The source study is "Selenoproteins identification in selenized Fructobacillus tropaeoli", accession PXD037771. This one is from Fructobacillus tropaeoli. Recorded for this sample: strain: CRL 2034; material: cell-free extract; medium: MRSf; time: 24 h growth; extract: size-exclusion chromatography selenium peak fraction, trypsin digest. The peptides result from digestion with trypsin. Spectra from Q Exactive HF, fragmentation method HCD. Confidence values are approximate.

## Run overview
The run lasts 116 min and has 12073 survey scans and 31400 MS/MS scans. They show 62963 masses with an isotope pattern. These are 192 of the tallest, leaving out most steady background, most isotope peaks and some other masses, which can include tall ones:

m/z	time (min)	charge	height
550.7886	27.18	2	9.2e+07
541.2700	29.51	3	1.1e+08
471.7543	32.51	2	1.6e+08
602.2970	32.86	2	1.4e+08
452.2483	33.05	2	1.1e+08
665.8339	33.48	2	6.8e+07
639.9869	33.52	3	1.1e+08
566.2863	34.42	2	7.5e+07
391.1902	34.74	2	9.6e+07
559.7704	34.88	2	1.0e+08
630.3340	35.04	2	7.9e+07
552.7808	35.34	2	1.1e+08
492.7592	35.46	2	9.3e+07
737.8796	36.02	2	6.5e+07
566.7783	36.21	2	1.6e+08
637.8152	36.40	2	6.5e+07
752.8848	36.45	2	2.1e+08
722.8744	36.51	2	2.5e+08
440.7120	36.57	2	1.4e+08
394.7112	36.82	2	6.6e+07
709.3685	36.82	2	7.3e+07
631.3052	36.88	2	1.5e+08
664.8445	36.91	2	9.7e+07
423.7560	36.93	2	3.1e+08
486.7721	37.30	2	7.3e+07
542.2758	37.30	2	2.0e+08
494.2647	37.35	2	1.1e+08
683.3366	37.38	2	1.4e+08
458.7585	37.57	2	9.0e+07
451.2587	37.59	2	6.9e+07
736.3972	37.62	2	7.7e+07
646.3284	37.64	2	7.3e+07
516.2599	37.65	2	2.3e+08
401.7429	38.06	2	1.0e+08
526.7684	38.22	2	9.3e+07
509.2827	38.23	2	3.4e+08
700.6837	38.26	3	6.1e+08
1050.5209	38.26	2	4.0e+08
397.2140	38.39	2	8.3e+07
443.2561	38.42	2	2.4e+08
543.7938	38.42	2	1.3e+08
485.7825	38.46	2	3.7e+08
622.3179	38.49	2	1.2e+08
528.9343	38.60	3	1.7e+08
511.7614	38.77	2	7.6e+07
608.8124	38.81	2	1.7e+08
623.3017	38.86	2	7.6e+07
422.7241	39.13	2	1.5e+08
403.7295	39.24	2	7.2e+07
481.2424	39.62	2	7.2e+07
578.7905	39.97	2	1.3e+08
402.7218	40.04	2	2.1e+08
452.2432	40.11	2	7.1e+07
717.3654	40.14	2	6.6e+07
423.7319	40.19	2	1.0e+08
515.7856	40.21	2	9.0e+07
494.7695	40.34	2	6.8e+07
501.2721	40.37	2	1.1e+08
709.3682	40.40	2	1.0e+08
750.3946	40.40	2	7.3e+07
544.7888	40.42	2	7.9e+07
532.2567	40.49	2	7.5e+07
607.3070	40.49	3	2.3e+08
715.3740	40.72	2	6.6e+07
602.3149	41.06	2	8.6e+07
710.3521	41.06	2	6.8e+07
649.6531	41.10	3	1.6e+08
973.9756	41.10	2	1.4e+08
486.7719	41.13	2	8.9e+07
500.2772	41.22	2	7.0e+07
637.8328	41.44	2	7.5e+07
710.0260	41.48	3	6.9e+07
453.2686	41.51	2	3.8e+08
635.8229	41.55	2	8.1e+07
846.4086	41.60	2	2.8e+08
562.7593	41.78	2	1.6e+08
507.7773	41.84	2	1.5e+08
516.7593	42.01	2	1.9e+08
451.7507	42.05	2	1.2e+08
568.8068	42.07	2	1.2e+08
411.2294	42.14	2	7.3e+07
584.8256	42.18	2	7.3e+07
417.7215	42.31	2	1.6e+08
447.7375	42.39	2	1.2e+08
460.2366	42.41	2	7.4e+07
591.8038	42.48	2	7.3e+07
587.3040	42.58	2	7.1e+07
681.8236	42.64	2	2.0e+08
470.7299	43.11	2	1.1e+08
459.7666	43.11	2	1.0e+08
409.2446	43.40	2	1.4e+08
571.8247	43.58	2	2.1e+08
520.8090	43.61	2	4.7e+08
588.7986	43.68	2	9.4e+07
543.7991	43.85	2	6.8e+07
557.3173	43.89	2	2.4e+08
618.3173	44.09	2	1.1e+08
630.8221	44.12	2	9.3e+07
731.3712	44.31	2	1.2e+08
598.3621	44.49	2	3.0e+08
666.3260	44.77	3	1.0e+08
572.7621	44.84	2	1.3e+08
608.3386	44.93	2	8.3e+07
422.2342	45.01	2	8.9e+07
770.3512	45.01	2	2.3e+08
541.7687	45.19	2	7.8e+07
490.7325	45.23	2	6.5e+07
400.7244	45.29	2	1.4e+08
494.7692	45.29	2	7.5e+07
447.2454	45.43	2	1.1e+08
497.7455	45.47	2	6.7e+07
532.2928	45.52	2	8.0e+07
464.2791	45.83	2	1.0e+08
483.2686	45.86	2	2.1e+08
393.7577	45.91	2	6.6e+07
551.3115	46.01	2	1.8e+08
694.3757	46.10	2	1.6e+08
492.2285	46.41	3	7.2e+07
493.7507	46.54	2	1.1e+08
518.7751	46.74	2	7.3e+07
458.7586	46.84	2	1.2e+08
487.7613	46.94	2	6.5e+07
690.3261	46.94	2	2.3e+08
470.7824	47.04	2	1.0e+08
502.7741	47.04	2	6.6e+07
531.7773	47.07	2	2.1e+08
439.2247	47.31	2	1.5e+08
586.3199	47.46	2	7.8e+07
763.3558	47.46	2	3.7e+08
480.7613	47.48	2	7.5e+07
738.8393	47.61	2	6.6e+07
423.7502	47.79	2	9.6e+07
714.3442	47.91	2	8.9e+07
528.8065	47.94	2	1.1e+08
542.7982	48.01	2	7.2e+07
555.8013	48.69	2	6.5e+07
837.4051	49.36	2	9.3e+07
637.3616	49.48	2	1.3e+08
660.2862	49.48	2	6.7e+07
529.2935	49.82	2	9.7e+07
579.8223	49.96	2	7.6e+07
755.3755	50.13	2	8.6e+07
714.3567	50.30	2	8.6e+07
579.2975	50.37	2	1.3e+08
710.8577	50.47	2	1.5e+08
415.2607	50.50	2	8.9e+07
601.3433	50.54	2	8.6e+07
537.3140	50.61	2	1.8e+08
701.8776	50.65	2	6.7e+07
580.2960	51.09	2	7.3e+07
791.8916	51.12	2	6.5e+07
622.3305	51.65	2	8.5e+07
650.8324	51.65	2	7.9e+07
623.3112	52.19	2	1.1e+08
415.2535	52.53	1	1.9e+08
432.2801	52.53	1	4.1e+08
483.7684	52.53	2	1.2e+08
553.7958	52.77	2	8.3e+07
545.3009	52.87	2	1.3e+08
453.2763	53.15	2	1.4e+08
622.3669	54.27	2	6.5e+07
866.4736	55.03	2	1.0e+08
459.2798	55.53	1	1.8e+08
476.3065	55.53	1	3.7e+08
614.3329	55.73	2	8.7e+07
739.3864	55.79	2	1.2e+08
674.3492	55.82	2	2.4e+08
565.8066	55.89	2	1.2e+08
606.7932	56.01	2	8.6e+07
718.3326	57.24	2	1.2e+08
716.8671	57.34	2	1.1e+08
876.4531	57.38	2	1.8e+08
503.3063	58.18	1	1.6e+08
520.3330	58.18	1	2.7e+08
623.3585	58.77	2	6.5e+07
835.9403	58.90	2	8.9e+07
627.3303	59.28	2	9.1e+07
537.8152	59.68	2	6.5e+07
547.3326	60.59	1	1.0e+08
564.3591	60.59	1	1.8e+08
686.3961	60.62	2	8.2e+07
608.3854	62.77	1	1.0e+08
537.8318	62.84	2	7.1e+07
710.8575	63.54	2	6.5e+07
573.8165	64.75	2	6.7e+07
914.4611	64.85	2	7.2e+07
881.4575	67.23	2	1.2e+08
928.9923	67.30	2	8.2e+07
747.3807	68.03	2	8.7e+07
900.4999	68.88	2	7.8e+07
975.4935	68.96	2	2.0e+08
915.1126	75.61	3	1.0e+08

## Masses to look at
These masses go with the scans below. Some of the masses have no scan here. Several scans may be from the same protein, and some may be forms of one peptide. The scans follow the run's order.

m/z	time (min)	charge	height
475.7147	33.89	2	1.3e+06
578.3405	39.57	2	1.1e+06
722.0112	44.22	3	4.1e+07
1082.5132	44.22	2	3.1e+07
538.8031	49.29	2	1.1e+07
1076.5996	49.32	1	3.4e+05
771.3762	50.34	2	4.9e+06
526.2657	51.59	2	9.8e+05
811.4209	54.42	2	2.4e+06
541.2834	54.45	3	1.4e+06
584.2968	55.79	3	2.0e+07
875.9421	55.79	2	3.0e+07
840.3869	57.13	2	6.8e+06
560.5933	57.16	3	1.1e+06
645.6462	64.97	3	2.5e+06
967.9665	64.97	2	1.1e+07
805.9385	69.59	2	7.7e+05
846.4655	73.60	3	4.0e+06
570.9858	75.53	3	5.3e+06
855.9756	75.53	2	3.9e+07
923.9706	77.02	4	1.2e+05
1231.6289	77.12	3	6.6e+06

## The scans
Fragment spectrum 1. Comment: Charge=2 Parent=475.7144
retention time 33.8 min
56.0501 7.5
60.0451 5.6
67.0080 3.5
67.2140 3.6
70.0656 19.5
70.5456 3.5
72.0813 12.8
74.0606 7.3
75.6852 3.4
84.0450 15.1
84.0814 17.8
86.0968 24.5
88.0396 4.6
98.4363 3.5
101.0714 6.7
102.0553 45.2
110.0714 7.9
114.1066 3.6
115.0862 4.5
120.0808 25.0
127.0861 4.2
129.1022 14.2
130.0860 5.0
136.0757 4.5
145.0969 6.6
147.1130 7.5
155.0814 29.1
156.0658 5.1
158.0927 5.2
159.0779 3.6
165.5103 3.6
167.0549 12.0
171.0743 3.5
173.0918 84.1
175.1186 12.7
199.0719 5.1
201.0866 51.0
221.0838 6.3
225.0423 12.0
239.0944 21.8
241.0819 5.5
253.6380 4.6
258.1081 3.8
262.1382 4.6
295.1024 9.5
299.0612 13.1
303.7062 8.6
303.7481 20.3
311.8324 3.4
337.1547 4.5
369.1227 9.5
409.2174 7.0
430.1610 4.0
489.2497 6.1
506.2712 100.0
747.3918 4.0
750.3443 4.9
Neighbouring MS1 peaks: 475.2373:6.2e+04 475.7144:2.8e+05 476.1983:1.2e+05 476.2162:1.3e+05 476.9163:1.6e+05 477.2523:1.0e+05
Peak assignments: 175.1186 [y1], 409.2174 [y3], 506.2712 [y4], 253.6380 [y4++], 750.3443 [y6], 201.0866 [b2], 158.0927 [y1-NH3], 489.2497 [y4-NH3], 173.0918 [a2], 60.0451 [Imm-S], 70.0656 [Imm-P], 84.0450 [Imm-E-H2O], 88.0396 [Imm-D], 102.0553 [Imm-E], 120.0808 [Imm-F]
Suggested sequence: AEEDPSFR
Certainty: 0.85
Other possibilities: none of these, 0.15
Protein: Elongation factor G (fusA, A0A3F3HA15)

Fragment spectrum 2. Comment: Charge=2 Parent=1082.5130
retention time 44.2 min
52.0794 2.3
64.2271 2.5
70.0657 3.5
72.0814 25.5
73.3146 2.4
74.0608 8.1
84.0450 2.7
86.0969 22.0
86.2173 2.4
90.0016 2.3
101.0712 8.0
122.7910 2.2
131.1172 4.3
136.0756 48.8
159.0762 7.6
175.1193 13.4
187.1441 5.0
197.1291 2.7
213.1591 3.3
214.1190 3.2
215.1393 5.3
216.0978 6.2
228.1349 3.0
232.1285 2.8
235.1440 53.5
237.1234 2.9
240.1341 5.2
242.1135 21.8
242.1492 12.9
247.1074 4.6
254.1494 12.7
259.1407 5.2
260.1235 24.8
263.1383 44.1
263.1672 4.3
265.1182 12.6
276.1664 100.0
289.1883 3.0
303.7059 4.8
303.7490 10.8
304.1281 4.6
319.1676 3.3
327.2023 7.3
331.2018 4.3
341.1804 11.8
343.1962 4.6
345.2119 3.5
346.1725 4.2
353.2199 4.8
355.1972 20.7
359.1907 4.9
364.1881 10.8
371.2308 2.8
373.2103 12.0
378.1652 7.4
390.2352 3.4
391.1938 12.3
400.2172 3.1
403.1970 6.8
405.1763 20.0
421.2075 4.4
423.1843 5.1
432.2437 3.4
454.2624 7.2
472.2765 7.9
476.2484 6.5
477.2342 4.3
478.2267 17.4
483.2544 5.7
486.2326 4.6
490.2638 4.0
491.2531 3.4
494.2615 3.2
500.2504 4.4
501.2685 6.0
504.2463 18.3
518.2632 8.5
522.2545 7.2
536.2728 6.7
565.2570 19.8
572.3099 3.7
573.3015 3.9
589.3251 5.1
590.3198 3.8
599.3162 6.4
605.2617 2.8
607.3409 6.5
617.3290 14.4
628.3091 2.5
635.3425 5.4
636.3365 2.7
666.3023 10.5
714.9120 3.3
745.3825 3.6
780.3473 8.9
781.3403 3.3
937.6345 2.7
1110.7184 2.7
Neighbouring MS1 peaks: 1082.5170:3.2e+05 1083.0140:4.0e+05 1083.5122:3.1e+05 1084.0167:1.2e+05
Peak assignments: 175.1193 [y1], 276.1664 [y2], 391.1938 [y3], 478.2267 [y4], 565.2570 [y5], 666.3023 [y6], 780.3473 [y7], 263.1383 [b2], 364.1881 [b3], 421.2075 [b4], 522.2545 [b5], 635.3425 [b6], 259.1407 [y2-NH3], 346.1725 [b3-H2O], 403.1970 [b4-H2O], 504.2463 [b5-H2O], 617.3290 [b6-H2O], 745.3825 [b7-H2O], 235.1440 [a2], 494.2615 [a5], 607.3409 [a6], 159.0762 [internal TG], 187.1441 [internal TL-CO], 197.1291 [internal TL-H2O], 215.1393 [internal TL], 216.0978 [internal QS], 228.1349 [internal VQ], 237.1234 [internal YT-CO], 242.1135 [internal TGT-H2O], 242.1492 [internal LQ], 247.1074 [internal YT-H2O], 260.1235 [internal TGT], 265.1182 [internal YT], 343.1962 [internal TLQ], 373.2103 [internal TGTL], 400.2172 [internal GTLQ], 423.1843 [internal YTGT], 72.0814 [Imm-V], 74.0608 [Imm-T], 84.0450 [Imm-Q-NH3], 86.0969 [Imm-L/I], 101.0712 [Imm-Q], 136.0756 [Imm-Y]
Suggested sequence: VYTGTLQSGSYVQNTSSDTR
Certainty: 0.98
Protein: Elongation factor G (fusA, A0A3F3HA15)

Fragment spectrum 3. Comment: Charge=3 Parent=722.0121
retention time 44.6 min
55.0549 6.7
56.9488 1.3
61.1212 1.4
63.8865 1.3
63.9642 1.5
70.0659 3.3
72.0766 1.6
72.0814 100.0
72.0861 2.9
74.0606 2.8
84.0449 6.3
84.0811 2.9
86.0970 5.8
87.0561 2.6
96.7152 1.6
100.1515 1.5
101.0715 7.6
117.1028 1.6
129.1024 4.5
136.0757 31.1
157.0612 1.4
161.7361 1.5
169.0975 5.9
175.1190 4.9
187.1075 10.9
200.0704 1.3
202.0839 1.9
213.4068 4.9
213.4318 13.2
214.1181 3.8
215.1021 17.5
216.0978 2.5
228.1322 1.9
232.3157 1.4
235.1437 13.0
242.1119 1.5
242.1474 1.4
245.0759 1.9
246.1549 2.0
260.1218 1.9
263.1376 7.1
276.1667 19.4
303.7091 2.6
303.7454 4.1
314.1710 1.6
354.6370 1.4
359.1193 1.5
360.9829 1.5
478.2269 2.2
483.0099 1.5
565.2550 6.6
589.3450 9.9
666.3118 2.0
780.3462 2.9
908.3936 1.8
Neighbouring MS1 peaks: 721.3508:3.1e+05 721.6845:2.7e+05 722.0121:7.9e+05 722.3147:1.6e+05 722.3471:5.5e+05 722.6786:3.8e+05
The same neutral mass as scan 2, at another charge and at about the same time. The peaks in common include that scan's b2, y1, y2, y4, y5, y6 and y7.
Peak assignments: 175.1190 [y1], 276.1667 [y2], 478.2269 [y4], 565.2550 [y5], 666.3118 [y6], 780.3462 [y7], 908.3936 [y8], 263.1376 [b2], 235.1437 [a2], 216.0978 [internal QS], 228.1322 [internal VQ], 242.1119 [internal TGT-H2O], 242.1474 [internal LQ], 260.1218 [internal TGT], 72.0814 [Imm-V], 74.0606 [Imm-T], 84.0449 [Imm-Q-NH3], 86.0970 [Imm-L/I], 87.0561 [Imm-N], 101.0715 [Imm-Q], 136.0757 [Imm-Y]
Suggested sequence: VYTGTLQSGSYVQNTSSDTR
Certainty: 0.90
Protein: Elongation factor G (fusA, A0A3F3HA15)

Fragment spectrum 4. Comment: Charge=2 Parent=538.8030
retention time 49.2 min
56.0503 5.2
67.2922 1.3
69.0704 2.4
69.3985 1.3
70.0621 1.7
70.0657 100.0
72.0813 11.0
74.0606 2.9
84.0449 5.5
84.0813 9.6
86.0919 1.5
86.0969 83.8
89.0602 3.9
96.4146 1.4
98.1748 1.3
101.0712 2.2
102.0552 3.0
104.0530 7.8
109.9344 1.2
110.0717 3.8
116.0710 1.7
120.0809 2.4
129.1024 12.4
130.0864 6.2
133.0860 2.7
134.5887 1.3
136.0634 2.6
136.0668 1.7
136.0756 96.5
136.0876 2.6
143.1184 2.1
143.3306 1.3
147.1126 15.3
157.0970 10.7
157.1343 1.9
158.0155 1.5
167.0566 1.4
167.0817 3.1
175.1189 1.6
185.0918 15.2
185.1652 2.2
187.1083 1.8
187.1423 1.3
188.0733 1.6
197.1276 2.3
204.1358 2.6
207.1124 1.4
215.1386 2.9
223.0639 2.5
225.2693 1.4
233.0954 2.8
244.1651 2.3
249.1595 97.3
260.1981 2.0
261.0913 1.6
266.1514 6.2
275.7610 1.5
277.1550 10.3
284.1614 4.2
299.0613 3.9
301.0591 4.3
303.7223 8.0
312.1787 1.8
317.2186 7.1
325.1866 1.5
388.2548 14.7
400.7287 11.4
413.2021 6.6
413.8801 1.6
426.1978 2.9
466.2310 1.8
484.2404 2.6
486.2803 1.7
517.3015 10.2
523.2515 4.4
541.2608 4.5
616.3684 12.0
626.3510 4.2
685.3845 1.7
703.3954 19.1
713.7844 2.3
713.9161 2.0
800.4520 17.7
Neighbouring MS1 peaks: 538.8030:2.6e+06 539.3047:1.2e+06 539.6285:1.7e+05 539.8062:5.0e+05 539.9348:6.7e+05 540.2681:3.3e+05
Peak assignments: 147.1126 [y1], 260.1981 [y2], 317.2186 [y3], 388.2548 [y4], 517.3015 [y5], 616.3684 [y6], 703.3954 [y7], 800.4520 [y8], 400.7287 [y8++], 277.1550 [b2], 129.1024 [y1-H2O], 130.0864 [y1-NH3], 685.3845 [y7-H2O], 249.1595 [a2], 157.0970 [internal PS-CO], 167.0817 [internal PS-H2O], 185.0918 [internal PS], 187.1083 [internal SV], 266.1514 [internal PSV-H2O], 284.1614 [internal PSV], 413.2021 [internal PSVE], 484.2404 [internal PSVEA], 541.2608 [internal PSVEAG], 70.0657 [Imm-P], 72.0813 [Imm-V], 84.0449 [Imm-E-H2O], 84.0813 [Imm-K-NH3], 86.0969 [Imm-L/I], 102.0552 [Imm-E], 136.0756 [Imm-Y]
Suggested sequence: YIPSVEAGLK
Certainty: 0.99
Protein: Elongation factor G (fusA, A0A3F3HA15)

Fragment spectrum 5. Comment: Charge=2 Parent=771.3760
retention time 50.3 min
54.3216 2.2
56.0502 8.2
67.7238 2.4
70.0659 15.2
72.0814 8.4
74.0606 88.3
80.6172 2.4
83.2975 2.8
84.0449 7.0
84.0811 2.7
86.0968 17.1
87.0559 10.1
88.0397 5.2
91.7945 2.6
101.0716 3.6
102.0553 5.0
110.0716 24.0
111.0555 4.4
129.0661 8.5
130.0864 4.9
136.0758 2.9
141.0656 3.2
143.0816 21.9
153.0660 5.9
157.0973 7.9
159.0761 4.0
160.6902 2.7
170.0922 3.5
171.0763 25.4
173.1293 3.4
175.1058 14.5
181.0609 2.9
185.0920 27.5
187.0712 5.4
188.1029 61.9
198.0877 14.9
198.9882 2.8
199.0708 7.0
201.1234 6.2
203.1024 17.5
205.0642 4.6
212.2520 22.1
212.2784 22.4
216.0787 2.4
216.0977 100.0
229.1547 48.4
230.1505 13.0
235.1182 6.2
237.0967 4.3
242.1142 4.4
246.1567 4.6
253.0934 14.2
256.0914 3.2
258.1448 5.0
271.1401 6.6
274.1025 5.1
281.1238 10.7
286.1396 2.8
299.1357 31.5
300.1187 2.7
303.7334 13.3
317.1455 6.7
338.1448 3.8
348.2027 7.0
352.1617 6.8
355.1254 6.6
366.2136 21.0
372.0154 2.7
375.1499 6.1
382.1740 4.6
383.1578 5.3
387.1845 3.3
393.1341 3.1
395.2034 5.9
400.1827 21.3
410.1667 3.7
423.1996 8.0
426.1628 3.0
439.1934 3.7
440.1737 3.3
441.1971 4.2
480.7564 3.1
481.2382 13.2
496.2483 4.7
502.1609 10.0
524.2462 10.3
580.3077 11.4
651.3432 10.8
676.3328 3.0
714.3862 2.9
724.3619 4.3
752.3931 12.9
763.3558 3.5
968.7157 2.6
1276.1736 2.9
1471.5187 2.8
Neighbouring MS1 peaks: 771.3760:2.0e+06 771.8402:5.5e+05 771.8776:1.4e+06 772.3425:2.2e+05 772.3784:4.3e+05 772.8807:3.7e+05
Peak assignments: 229.1547 [y2], 366.2136 [y3], 481.2382 [y4], 580.3077 [y5], 651.3432 [y6], 752.3931 [y7], 216.0977 [b2], 317.1455 [b3], 348.2027 [y3-H2O], 198.0877 [b2-H2O], 199.0708 [b2-NH3], 299.1357 [b3-H2O], 300.1187 [b3-NH3], 400.1827 [b4-H2O], 87.0559 [a1], 188.1029 [a2], 141.0656 [internal TG-H2O], 159.0761 [internal TG], 173.1293 [internal SL-CO], 175.1058 [internal TT-CO], 185.0920 [internal TT-H2O], 201.1234 [internal SL], 203.1024 [internal TT], 235.1182 [internal HP], 253.0934 [internal DH], 256.0914 [internal TGD-H2O], 274.1025 [internal TGD], 286.1396 [internal AVD], 352.1617 [internal VDH], 375.1499 [internal TTGD], 387.1845 [internal TAVD], 423.1996 [internal AVDH], 70.0659 [Imm-P], 72.0814 [Imm-V], 74.0606 [Imm-T], 86.0968 [Imm-L/I], 88.0397 [Imm-D], 110.0716 [Imm-H]
Suggested sequence: NTTTGDSLTAVDHPL
Certainty: 0.99
Protein: Elongation factor G (fusA, A0A3F3HA15)

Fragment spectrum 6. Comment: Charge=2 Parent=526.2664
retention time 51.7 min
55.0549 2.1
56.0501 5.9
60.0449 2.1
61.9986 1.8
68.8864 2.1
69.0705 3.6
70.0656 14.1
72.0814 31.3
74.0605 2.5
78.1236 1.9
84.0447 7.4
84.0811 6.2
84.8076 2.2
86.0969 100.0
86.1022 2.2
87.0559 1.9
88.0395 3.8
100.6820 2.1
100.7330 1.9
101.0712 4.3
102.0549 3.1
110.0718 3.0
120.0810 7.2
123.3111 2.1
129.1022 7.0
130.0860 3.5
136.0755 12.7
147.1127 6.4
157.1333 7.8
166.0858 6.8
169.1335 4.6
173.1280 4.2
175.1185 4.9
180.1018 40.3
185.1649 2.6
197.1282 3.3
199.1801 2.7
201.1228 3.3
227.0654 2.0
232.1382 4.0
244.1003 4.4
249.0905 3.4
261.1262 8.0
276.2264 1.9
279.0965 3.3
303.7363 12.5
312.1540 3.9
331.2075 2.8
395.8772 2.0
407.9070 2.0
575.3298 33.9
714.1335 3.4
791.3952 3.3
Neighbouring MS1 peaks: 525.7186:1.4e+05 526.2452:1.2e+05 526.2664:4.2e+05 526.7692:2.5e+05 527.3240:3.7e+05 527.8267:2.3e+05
Peak assignments: 175.1185 [y1], 232.1382 [y2], 331.2075 [y3], 575.3298 [y5], 791.3952 [y7], 261.1262 [b2], 197.1282 [b2-CH4SO], 249.0905 [internal M[+15.9949]T], 70.0656 [Imm-P], 72.0814 [Imm-V], 74.0605 [Imm-T], 86.0969 [Imm-L/I], 88.0395 [Imm-D], 120.0810 [Imm-F]
Suggested sequence: IM[+15.9949]TDPFVGR
Certainty: 0.99
Protein: Elongation factor G (fusA, A0A3F3HA15)

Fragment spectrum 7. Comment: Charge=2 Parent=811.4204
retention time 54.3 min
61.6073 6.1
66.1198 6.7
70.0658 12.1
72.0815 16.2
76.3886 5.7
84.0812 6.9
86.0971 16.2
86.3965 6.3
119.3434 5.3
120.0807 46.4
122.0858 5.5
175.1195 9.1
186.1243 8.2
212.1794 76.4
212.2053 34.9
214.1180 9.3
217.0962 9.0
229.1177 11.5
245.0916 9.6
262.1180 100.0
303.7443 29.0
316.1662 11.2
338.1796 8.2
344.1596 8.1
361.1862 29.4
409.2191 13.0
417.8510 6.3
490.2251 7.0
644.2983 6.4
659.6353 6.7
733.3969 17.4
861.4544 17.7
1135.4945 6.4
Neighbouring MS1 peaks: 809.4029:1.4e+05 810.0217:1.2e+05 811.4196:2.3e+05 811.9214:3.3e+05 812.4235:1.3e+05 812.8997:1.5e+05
Peak assignments: 175.1195 [y1], 338.1796 [y2], 409.2191 [y3], 733.3969 [y6], 861.4544 [y8], 262.1180 [b2], 361.1862 [b3], 490.2251 [b4], 245.0916 [b2-NH3], 344.1596 [b3-NH3], 644.2983 [b6-H2O], 186.1243 [internal NV-CO], 214.1180 [internal NV], 229.1177 [internal VE], 70.0658 [Imm-P], 72.0815 [Imm-V], 120.0807 [Imm-F]
Suggested sequence: FNVEATVGAPQVAYR
Certainty: 0.99
Protein: Elongation factor G (fusA, A0A3F3HA15)

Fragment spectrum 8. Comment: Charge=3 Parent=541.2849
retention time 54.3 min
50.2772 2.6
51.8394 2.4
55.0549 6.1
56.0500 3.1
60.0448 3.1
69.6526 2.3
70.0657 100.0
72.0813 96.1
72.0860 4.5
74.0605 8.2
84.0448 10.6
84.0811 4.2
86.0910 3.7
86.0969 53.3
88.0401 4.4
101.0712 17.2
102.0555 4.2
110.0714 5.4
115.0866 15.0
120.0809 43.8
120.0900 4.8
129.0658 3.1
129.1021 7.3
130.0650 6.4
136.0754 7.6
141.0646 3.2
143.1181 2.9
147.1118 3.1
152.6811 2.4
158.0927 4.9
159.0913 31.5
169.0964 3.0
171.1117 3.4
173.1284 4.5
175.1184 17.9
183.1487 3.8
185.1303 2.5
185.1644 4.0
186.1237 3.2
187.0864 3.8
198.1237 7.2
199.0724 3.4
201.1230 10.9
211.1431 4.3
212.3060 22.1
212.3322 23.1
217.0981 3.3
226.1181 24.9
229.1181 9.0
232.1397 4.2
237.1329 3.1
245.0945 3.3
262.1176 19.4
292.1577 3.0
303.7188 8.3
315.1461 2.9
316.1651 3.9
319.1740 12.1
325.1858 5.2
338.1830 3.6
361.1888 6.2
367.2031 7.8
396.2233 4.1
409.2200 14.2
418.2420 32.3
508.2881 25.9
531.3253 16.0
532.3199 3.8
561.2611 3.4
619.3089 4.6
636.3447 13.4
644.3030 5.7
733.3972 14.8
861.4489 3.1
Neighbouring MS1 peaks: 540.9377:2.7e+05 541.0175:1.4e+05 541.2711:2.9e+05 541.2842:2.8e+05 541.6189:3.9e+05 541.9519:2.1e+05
Same neutral mass as scan 7, at another charge and at about the same time. Shared peaks include that scan's b2, b3, y1, y2, y3, y6 and y8.
Peak assignments: 175.1184 [y1], 338.1830 [y2], 409.2200 [y3], 508.2881 [y4], 636.3447 [y5], 733.3972 [y6], 367.2031 [y6++], 861.4489 [y8], 262.1176 [b2], 361.1888 [b3], 561.2611 [b5], 158.0927 [y1-NH3], 619.3089 [y5-NH3], 245.0945 [b2-NH3], 644.3030 [b6-H2O], 129.0658 [internal GA], 143.1181 [internal VA-CO], 169.0964 [internal AP], 171.1117 [internal VA], 173.1284 [internal TV-CO], 198.1237 [internal PQ-CO], 201.1230 [internal TV], 226.1181 [internal PQ], 229.1181 [internal VE], 325.1858 [internal PQV], 396.2233 [internal APQV], 70.0657 [Imm-P], 72.0813 [Imm-V], 74.0605 [Imm-T], 84.0448 [Imm-E-H2O], 101.0712 [Imm-Q], 102.0555 [Imm-E], 120.0809 [Imm-F], 136.0754 [Imm-Y]
Suggested sequence: FNVEATVGAPQVAYR
Certainty: 0.99
Protein: Elongation factor G (fusA, A0A3F3HA15)

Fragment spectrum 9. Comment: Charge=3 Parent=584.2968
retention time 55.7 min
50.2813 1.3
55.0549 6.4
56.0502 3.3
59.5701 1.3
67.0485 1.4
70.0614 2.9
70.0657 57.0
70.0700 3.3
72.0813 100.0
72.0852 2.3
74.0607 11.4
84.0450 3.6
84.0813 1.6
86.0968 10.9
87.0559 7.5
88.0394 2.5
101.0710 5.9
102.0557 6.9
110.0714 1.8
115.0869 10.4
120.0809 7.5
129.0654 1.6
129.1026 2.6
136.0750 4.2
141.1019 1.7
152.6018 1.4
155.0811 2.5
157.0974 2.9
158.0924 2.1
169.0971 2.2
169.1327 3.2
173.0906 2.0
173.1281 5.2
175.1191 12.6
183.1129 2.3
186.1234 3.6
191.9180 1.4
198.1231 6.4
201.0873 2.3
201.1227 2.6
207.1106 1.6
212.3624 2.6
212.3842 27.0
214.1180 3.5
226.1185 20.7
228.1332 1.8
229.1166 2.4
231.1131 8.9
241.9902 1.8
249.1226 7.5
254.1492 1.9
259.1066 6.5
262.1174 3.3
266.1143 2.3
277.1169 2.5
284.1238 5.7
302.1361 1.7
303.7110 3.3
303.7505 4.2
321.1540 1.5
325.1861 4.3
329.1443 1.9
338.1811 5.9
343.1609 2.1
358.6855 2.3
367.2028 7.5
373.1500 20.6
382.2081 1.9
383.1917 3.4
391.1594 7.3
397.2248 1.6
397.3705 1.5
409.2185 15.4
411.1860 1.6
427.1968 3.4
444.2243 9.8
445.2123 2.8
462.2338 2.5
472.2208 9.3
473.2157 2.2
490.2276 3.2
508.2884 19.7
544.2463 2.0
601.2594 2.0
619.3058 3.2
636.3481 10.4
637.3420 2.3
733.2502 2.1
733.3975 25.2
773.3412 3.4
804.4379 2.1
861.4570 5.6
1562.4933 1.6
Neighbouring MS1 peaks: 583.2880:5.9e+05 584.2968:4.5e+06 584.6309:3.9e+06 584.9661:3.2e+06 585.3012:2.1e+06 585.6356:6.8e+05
Compared with scan 8, the neutral mass is about 129.04 Da heavier. Shared peaks include that scan's y1, y2, y3, y4, y5, y6, y6++ and y8. Moved by the same mass: scan 8's b2 to 391.1594 (b3 here), b3 to 490.2276 (b4 here).
Peak assignments: 175.1191 [y1], 338.1811 [y2], 409.2185 [y3], 508.2884 [y4], 636.3481 [y5], 733.3975 [y6], 367.2028 [y6++], 804.4379 [y7], 861.4570 [y8], 277.1169 [b2], 391.1594 [b3], 490.2276 [b4], 158.0924 [y1-NH3], 321.1540 [y2-NH3], 358.6855 [y6-NH3++], 259.1066 [b2-H2O], 373.1500 [b3-H2O], 472.2208 [b4-H2O], 601.2594 [b5-H2O], 773.3412 [b7-H2O], 102.0557 [a1], 249.1226 [a2], 462.2338 [a4], 129.0654 [internal GA], 129.1026 [internal VG-CO], 141.1019 [internal AP-CO], 155.0811 [internal AT-H2O], 157.0974 [internal VG], 169.0971 [internal AP], 173.0906 [internal AT], 173.1281 [internal TV-CO], 183.1129 [internal TV-H2O], 186.1234 [internal NV-CO], 198.1231 [internal PQ-CO], 201.0873 [internal EA], 201.1227 [internal TV], 214.1180 [internal NV], 226.1185 [internal PQ], 228.1332 [internal QV], 229.1166 [internal VE], 262.1174 [internal FN], 284.1238 [internal EAT-H2O], 302.1361 [internal EAT], 325.1861 [internal PQV], 343.1609 [internal NVE], 70.0657 [Imm-P], 72.0813 [Imm-V], 74.0607 [Imm-T], 84.0450 [Imm-E-H2O], 87.0559 [Imm-N], 101.0710 [Imm-Q], 120.0809 [Imm-F], 136.0750 [Imm-Y]
Suggested sequence: EFNVEATVGAPQVAYR
Certainty: 0.99
Protein: Elongation factor G (fusA, A0A3F3HA15)

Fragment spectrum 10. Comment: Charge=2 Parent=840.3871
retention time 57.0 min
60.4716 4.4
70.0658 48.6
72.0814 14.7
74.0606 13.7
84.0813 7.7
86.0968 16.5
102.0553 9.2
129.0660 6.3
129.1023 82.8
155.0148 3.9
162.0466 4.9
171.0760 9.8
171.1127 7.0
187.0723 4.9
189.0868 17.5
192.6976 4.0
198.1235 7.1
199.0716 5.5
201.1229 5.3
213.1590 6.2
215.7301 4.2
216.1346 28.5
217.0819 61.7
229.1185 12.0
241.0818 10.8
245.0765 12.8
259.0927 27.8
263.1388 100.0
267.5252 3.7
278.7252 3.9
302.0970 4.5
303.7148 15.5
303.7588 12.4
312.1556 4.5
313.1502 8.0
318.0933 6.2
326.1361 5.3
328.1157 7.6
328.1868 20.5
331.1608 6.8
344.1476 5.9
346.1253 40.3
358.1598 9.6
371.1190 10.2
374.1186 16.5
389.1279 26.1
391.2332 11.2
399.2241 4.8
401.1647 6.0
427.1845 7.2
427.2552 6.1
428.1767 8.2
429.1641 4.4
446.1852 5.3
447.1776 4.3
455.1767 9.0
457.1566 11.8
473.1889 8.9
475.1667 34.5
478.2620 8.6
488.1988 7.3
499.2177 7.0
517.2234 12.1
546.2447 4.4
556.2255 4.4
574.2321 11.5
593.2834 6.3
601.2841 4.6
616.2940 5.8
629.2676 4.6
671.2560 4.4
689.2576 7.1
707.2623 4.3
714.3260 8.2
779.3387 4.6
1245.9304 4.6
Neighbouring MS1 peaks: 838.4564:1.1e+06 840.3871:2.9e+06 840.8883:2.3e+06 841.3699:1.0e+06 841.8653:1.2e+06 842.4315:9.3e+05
Peak assignments: 263.1388 [y2], 391.2332 [y3], 478.2620 [y4], 593.2834 [y5], 217.0819 [b2], 346.1253 [b3], 475.1667 [b4], 574.2321 [b5], 689.2576 [b6], 199.0716 [b2-H2O], 328.1157 [b3-H2O], 457.1566 [b4-H2O], 556.2255 [b5-H2O], 671.2560 [b6-H2O], 74.0606 [a1], 189.0868 [a2], 171.1127 [internal VA], 187.0723 [internal AD], 198.1235 [internal SK-H2O], 201.1229 [internal EV-CO], 213.1590 [internal LV], 216.1346 [internal SK], 229.1185 [internal EV], 241.0818 [internal EE-H2O], 245.0765 [internal DE], 259.0927 [internal EE], 302.0970 [internal ADD], 313.1502 [internal DSK-H2O], 318.0933 [internal DDS], 326.1361 [internal EVD-H2O], 328.1868 [internal VDL], 331.1608 [internal DSK], 344.1476 [internal EVD], 358.1598 [internal EEV], 374.1186 [internal DEE], 389.1279 [internal ADDS], 399.2241 [internal DLVA], 401.1647 [internal VADD], 427.2552 [internal VDLV], 446.1852 [internal DDSK], 473.1889 [internal DEEV], 70.0658 [Imm-P], 72.0814 [Imm-V], 84.0813 [Imm-K-NH3], 86.0968 [Imm-L/I], 102.0553 [Imm-E]
Suggested sequence: TDEEVDLVADDSKPF
Certainty: 0.99
Protein: Elongation factor G (fusA, A0A3F3HA15)

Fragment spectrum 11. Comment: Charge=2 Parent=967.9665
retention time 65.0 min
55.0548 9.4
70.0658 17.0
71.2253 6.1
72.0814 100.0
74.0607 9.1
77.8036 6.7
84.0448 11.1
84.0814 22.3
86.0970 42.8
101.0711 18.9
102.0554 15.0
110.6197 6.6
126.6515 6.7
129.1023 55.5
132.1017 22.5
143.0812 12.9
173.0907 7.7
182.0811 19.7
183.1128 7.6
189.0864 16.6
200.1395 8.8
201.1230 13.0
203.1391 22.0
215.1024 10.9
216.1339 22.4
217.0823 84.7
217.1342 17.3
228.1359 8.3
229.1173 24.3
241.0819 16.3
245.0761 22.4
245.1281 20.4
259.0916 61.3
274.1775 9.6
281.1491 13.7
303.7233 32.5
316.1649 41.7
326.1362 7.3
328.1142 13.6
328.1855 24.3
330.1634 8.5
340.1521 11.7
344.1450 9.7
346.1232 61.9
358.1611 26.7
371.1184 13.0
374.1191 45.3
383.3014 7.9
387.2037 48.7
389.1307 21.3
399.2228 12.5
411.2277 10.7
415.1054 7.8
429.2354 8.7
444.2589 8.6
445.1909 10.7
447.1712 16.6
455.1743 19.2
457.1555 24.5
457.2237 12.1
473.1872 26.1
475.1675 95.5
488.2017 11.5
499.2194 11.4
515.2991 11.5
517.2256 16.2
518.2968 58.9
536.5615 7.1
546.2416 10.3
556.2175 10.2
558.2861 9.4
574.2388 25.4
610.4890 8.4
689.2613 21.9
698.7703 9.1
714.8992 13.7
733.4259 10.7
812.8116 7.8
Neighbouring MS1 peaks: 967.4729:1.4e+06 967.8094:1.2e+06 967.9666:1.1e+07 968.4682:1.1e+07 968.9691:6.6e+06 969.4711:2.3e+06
Against scan 10, the neutral mass is about 255.16 Da heavier. The peaks in common include that scan's b2, b3, b4, b5 and b6. Moved by the same mass: scan 10's y2 to 518.2968 (y5 here), y4 to 733.4259 (y7 here).
Peak assignments: 132.1017 [y1], 203.1391 [y2], 274.1775 [y3], 518.2968 [y5], 733.4259 [y7], 217.0823 [b2], 346.1232 [b3], 475.1675 [b4], 574.2388 [b5], 689.2613 [b6], 558.2861 [y11-H2O++], 328.1142 [b3-H2O], 457.1555 [b4-H2O], 556.2175 [b5-H2O], 74.0607 [a1], 189.0864 [a2], 447.1712 [a4], 546.2416 [a5], 143.0812 [internal AA], 201.1230 [internal EV-CO], 215.1024 [internal VD], 216.1339 [internal SK], 217.1342 [internal PF-CO], 229.1173 [internal EV], 241.0819 [internal EE-H2O], 245.0761 [internal DE], 245.1281 [internal PF], 259.0916 [internal EE], 316.1649 [internal PFA], 326.1362 [internal EVD-H2O], 328.1855 [internal VDL], 340.1521 [internal EEV-H2O], 344.1450 [internal EVD], 358.1611 [internal EEV], 374.1191 [internal DEE], 387.2037 [internal PFAA], 389.1307 [internal ADDS], 399.2228 [internal DLVA], 444.2589 [internal KPFA], 473.1872 [internal DEEV], 70.0658 [Imm-P], 72.0814 [Imm-V], 84.0448 [Imm-E-H2O], 84.0814 [Imm-K-NH3], 86.0970 [Imm-L/I], 102.0554 [Imm-E]
Suggested sequence: TDEEVDLVADDSKPFAAL
Certainty: 0.99
Protein: Elongation factor G (fusA, A0A3F3HA15)

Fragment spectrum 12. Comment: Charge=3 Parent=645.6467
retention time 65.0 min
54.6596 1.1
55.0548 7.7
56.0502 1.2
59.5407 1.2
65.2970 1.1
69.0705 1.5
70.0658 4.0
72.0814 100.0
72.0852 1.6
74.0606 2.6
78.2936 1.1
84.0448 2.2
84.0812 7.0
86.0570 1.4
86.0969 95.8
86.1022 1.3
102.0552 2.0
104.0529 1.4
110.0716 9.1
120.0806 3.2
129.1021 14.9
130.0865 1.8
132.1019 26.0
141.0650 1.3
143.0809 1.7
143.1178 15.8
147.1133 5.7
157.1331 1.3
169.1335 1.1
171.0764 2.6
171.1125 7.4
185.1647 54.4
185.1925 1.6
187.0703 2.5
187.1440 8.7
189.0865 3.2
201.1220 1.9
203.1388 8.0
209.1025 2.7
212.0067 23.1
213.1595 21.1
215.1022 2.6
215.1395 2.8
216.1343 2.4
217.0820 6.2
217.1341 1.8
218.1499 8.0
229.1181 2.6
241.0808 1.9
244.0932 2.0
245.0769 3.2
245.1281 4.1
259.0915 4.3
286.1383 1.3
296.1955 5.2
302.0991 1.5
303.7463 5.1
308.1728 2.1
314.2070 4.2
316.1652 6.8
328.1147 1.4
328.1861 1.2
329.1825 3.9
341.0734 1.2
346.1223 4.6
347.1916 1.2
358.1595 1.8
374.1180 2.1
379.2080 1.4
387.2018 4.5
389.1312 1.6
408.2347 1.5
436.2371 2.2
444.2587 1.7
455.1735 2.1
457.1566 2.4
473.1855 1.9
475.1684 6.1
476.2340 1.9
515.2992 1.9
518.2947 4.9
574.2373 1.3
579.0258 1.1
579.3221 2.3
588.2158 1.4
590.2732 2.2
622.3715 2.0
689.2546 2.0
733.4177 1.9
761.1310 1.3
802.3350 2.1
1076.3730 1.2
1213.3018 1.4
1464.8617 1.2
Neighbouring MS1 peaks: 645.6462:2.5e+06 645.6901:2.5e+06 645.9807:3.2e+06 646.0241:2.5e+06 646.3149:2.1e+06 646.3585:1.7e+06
The same neutral mass as scan 11, in a different charge state and at about the same time. The peaks in common include scan 11's b3, b4, b5, b6, y1, y2, y5 and y7.
Peak assignments: 132.1019 [y1], 203.1388 [y2], 518.2947 [y5], 733.4177 [y7], 217.0820 [b2], 346.1223 [b3], 475.1684 [b4], 574.2373 [b5], 689.2546 [b6], 802.3350 [b7], 328.1147 [b3-H2O], 457.1566 [b4-H2O], 74.0606 [a1], 189.0865 [a2], 143.0809 [internal AA], 143.1178 [internal VA-CO], 171.1125 [internal VA], 185.1647 [internal LV-CO], 187.0703 [internal AD], 201.1220 [internal EV-CO], 213.1595 [internal LV], 215.1022 [internal VD], 216.1343 [internal SK], 217.1341 [internal PF-CO], 229.1181 [internal EV], 241.0808 [internal EE-H2O], 245.0769 [internal DE], 245.1281 [internal PF], 259.0915 [internal EE], 286.1383 [internal VAD], 302.0991 [internal ADD], 316.1652 [internal PFA], 328.1861 [internal VDL], 358.1595 [internal EEV], 374.1180 [internal DEE], 387.2018 [internal PFAA], 389.1312 [internal ADDS], 444.2587 [internal KPFA], 473.1855 [internal DEEV], 70.0658 [Imm-P], 72.0814 [Imm-V], 84.0448 [Imm-E-H2O], 84.0812 [Imm-K-NH3], 86.0969 [Imm-L/I], 102.0552 [Imm-E], 120.0806 [Imm-F]
Suggested sequence: TDEEVDLVADDSKPFAAL
Certainty: 0.95
Protein: Elongation factor G (fusA, A0A3F3HA15)

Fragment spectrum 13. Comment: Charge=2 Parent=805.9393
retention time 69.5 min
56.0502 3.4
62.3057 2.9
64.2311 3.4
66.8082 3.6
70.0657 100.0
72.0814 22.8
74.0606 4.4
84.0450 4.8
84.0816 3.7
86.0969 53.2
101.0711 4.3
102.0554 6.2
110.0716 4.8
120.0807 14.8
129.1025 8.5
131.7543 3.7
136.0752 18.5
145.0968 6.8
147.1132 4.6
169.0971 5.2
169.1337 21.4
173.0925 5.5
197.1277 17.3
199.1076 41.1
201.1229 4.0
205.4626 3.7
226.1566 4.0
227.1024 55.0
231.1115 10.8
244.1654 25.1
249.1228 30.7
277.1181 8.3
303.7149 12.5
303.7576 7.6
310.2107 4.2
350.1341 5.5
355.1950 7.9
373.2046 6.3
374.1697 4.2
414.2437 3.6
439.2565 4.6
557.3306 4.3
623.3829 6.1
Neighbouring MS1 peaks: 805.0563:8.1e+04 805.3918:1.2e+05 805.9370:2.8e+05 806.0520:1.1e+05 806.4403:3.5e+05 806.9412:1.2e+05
Peak assignments: 147.1132 [y1], 244.1654 [y2], 373.2046 [y3], 557.3306 [y5], 277.1181 [b2], 374.1697 [b3], 129.1025 [y1-H2O], 226.1566 [y2-H2O], 355.1950 [y3-H2O], 102.0554 [a1], 249.1228 [a2], 169.1337 [internal PV-CO], 197.1277 [internal PV], 199.1076 [internal PE-CO], 227.1024 [internal PE], 310.2107 [internal PVI], 439.2565 [internal EPVI], 70.0657 [Imm-P], 72.0814 [Imm-V], 84.0450 [Imm-E-H2O], 84.0816 [Imm-K-NH3], 86.0969 [Imm-L/I], 120.0807 [Imm-F]
Suggested sequence: EFPEPVIELAIEPK
Certainty: 0.40
Other possibilities: none of these, 0.60
Protein: Elongation factor G (fusA, A0A3F3HA15), if the peptide is right

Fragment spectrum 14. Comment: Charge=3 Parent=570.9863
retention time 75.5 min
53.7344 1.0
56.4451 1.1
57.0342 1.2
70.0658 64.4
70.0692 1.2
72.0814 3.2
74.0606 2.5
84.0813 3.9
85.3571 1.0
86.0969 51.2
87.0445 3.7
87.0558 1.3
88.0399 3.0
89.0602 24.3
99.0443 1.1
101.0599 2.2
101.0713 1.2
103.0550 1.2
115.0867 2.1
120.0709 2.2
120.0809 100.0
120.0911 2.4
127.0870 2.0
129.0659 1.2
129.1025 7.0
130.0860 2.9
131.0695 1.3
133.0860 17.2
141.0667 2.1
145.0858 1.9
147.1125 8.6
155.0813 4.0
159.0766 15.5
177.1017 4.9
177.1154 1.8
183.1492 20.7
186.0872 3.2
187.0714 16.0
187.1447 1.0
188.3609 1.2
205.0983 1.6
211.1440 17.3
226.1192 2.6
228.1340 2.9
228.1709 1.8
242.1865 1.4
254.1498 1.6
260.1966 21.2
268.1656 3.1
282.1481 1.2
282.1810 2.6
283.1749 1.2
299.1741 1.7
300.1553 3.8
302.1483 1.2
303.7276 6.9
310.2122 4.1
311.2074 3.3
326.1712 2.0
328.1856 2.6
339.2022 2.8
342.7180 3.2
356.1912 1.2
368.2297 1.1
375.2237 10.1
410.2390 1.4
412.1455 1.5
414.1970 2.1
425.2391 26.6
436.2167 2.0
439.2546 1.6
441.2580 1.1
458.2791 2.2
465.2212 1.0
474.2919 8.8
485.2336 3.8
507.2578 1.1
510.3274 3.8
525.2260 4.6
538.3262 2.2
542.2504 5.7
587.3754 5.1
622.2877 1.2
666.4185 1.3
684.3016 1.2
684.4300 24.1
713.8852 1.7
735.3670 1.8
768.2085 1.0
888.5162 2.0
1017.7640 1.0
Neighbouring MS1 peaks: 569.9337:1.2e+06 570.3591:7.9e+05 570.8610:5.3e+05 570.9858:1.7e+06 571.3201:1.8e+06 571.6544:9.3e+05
Peak assignments: 147.1125 [y1], 74.0606 [y1++], 260.1966 [y2], 375.2237 [y3], 474.2919 [y4], 587.3754 [y5], 684.4300 [y6], 342.7180 [y6++], 888.5162 [y8], 187.0714 [b2], 300.1553 [b3], 414.1970 [b4], 485.2336 [b5], 129.1025 [y1-H2O], 130.0860 [y1-NH3], 242.1865 [y2-H2O], 666.4185 [y6-H2O], 282.1481 [b3-H2O], 525.2260 [b6-NH3], 622.2877 [b7-NH3], 735.3670 [b8-NH3], 88.0399 [a1], 159.0766 [a2], 101.0713 [internal AG-CO], 127.0870 [internal GP-CO], 129.0659 [internal AG], 155.0813 [internal GP], 177.1017 [internal GF-CO], 183.1492 [internal PL-CO], 186.0872 [internal NA], 205.0983 [internal GF], 211.1440 [internal PL], 226.1192 [internal AGP], 228.1340 [internal LN], 268.1656 [internal GPL], 282.1810 [internal PLA], 302.1483 [internal GFP], 310.2122 [internal PLV], 328.1856 [internal LVD], 339.2022 [internal AGPL], 356.1912 [internal LNAG], 425.2391 [internal PLVD], 538.3262 [internal PLVDL], 70.0658 [Imm-P], 72.0814 [Imm-V], 84.0813 [Imm-K-NH3], 86.0969 [Imm-L/I], 87.0558 [Imm-N], 120.0809 [Imm-F]
Suggested sequence: DALNAGPLAGFPLVDLK
Certainty: 0.99
Protein: Elongation factor G (fusA, A0A3F3HA15)

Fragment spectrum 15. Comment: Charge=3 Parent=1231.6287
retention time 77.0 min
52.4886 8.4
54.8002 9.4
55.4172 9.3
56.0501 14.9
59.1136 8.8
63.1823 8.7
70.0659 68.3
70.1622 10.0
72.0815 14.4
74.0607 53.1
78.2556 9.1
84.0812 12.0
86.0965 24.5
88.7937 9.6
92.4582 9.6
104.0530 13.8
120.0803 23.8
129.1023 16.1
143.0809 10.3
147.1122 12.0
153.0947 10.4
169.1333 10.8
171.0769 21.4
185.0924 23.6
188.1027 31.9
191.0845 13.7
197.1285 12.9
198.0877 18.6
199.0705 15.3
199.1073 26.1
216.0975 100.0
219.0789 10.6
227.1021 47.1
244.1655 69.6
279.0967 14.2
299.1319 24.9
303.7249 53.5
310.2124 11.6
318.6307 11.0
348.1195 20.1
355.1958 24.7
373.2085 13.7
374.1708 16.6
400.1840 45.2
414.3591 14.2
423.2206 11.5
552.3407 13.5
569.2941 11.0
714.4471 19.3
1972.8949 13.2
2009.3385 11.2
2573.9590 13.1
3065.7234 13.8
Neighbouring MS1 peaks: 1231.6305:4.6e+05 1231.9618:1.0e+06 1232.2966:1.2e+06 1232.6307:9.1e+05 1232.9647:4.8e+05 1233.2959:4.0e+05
Peak assignments: 147.1122 [y1], 74.0607 [y1++], 244.1655 [y2], 373.2085 [y3], 216.0975 [b2], 129.1023 [y1-H2O], 355.1958 [y3-H2O], 198.0877 [b2-H2O], 199.0705 [b2-NH3], 299.1319 [b3-H2O], 400.1840 [b4-H2O], 188.1027 [a2], 169.1333 [internal PV-CO], 191.0845 [internal SM-CO], 197.1285 [internal PV], 199.1073 [internal PE-CO], 219.0789 [internal SM], 227.1021 [internal PE], 310.2124 [internal PLV], 348.1195 [internal ESM], 374.1708 [internal EFP], 423.2206 [internal PEPV], 552.3407 [internal PLVLE], 70.0659 [Imm-P], 72.0815 [Imm-V], 84.0812 [Imm-K-NH3], 86.0965 [Imm-L/I], 104.0530 [Imm-M], 120.0803 [Imm-F]
Suggested sequence: NTTTGDSLTAVDHPLVLESMEFPEPVIELAIEPK
Certainty: 0.60
Other possibilities: none of these, 0.40
Protein: Elongation factor G (fusA, A0A3F3HA15), if the peptide is right

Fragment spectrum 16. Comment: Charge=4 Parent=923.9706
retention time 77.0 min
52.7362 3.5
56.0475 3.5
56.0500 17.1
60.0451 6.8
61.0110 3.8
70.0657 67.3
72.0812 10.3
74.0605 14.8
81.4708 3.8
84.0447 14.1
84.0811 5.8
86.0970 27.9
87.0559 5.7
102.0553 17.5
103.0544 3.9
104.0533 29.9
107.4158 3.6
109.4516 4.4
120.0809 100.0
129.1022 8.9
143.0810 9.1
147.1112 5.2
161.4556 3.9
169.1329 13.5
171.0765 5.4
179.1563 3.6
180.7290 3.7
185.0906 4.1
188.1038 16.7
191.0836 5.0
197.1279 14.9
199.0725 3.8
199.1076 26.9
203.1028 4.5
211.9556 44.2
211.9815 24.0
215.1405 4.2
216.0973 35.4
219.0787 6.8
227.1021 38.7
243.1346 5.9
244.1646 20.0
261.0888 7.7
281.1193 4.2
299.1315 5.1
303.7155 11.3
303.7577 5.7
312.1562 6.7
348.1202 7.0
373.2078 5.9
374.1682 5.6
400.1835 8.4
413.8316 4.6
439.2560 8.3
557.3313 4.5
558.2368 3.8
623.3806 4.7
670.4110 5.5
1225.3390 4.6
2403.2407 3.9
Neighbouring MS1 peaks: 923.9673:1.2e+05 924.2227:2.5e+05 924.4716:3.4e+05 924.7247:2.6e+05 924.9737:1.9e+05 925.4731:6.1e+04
Peak assignments: 147.1112 [y1], 74.0605 [y1++], 244.1646 [y2], 373.2078 [y3], 557.3313 [y5], 670.4110 [y6], 216.0973 [b2], 129.1022 [y1-H2O], 199.0725 [b2-NH3], 299.1315 [b3-H2O], 400.1835 [b4-H2O], 87.0559 [a1], 188.1038 [a2], 169.1329 [internal PV-CO], 185.0906 [internal TT-H2O], 191.0836 [internal SM-CO], 197.1279 [internal PV], 199.1076 [internal PE-CO], 203.1028 [internal TT], 215.1405 [internal LT], 219.0787 [internal SM], 227.1021 [internal PE], 243.1346 [internal LE], 261.0888 [internal ME], 348.1202 [internal ESM], 374.1682 [internal EFP], 439.2560 [internal EPVI], 60.0451 [Imm-S], 70.0657 [Imm-P], 72.0812 [Imm-V], 84.0447 [Imm-E-H2O], 84.0811 [Imm-K-NH3], 86.0970 [Imm-L/I], 102.0553 [Imm-E], 104.0533 [Imm-M], 120.0809 [Imm-F]
Suggested sequence: NTTTGDSLTAVDHPLVLESMEFPEPVIELAIEPK
Certainty: 0.60
Other possibilities: none of these, 0.40
Protein: Elongation factor G (fusA, A0A3F3HA15), if the peptide is right

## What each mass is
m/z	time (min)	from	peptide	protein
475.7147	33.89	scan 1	AEEDPSFR	fusA
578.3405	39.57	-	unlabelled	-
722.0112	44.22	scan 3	VYTGTLQSGSYVQNTSSDTR	fusA
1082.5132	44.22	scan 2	VYTGTLQSGSYVQNTSSDTR	fusA
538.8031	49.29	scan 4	YIPSVEAGLK	fusA
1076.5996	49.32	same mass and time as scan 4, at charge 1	YIPSVEAGLK	fusA
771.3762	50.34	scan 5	NTTTGDSLTAVDHPL	fusA
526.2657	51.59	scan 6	IM[+15.9949]TDPFVGR	fusA
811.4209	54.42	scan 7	FNVEATVGAPQVAYR	fusA
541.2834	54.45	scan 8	FNVEATVGAPQVAYR	fusA
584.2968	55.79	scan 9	EFNVEATVGAPQVAYR	fusA
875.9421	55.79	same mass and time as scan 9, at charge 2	EFNVEATVGAPQVAYR	fusA
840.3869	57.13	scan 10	TDEEVDLVADDSKPF	fusA
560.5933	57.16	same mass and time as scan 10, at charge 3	TDEEVDLVADDSKPF	fusA
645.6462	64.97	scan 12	TDEEVDLVADDSKPFAAL	fusA
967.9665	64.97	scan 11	TDEEVDLVADDSKPFAAL	fusA
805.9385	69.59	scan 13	EFPEPVIELAIEPK (only a guess)	fusA, if the peptide is right
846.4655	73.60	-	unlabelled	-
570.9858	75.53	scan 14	DALNAGPLAGFPLVDLK	fusA
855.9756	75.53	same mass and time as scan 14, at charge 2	DALNAGPLAGFPLVDLK	fusA
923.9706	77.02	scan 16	NTTTGDSLTAVDHPLVLESMEFPEPVIELAIEPK (uncertain)	fusA, if the peptide is right
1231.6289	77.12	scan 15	NTTTGDSLTAVDHPLVLESMEFPEPVIELAIEPK (uncertain)	fusA, if the peptide is right

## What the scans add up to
- Scans 1, 2, 3, 4, 5, 6, 7, 8, 9, 10, 11, 12 and 14: 10 peptides of Elongation factor G (fusA, A0A3F3HA15). These scans cover residues 304-321, 325-333, 339-358, 391-405, 440-447, 477-492 and 546-572 of its 703 residues. Scans 13, 15 and 16 may belong here too.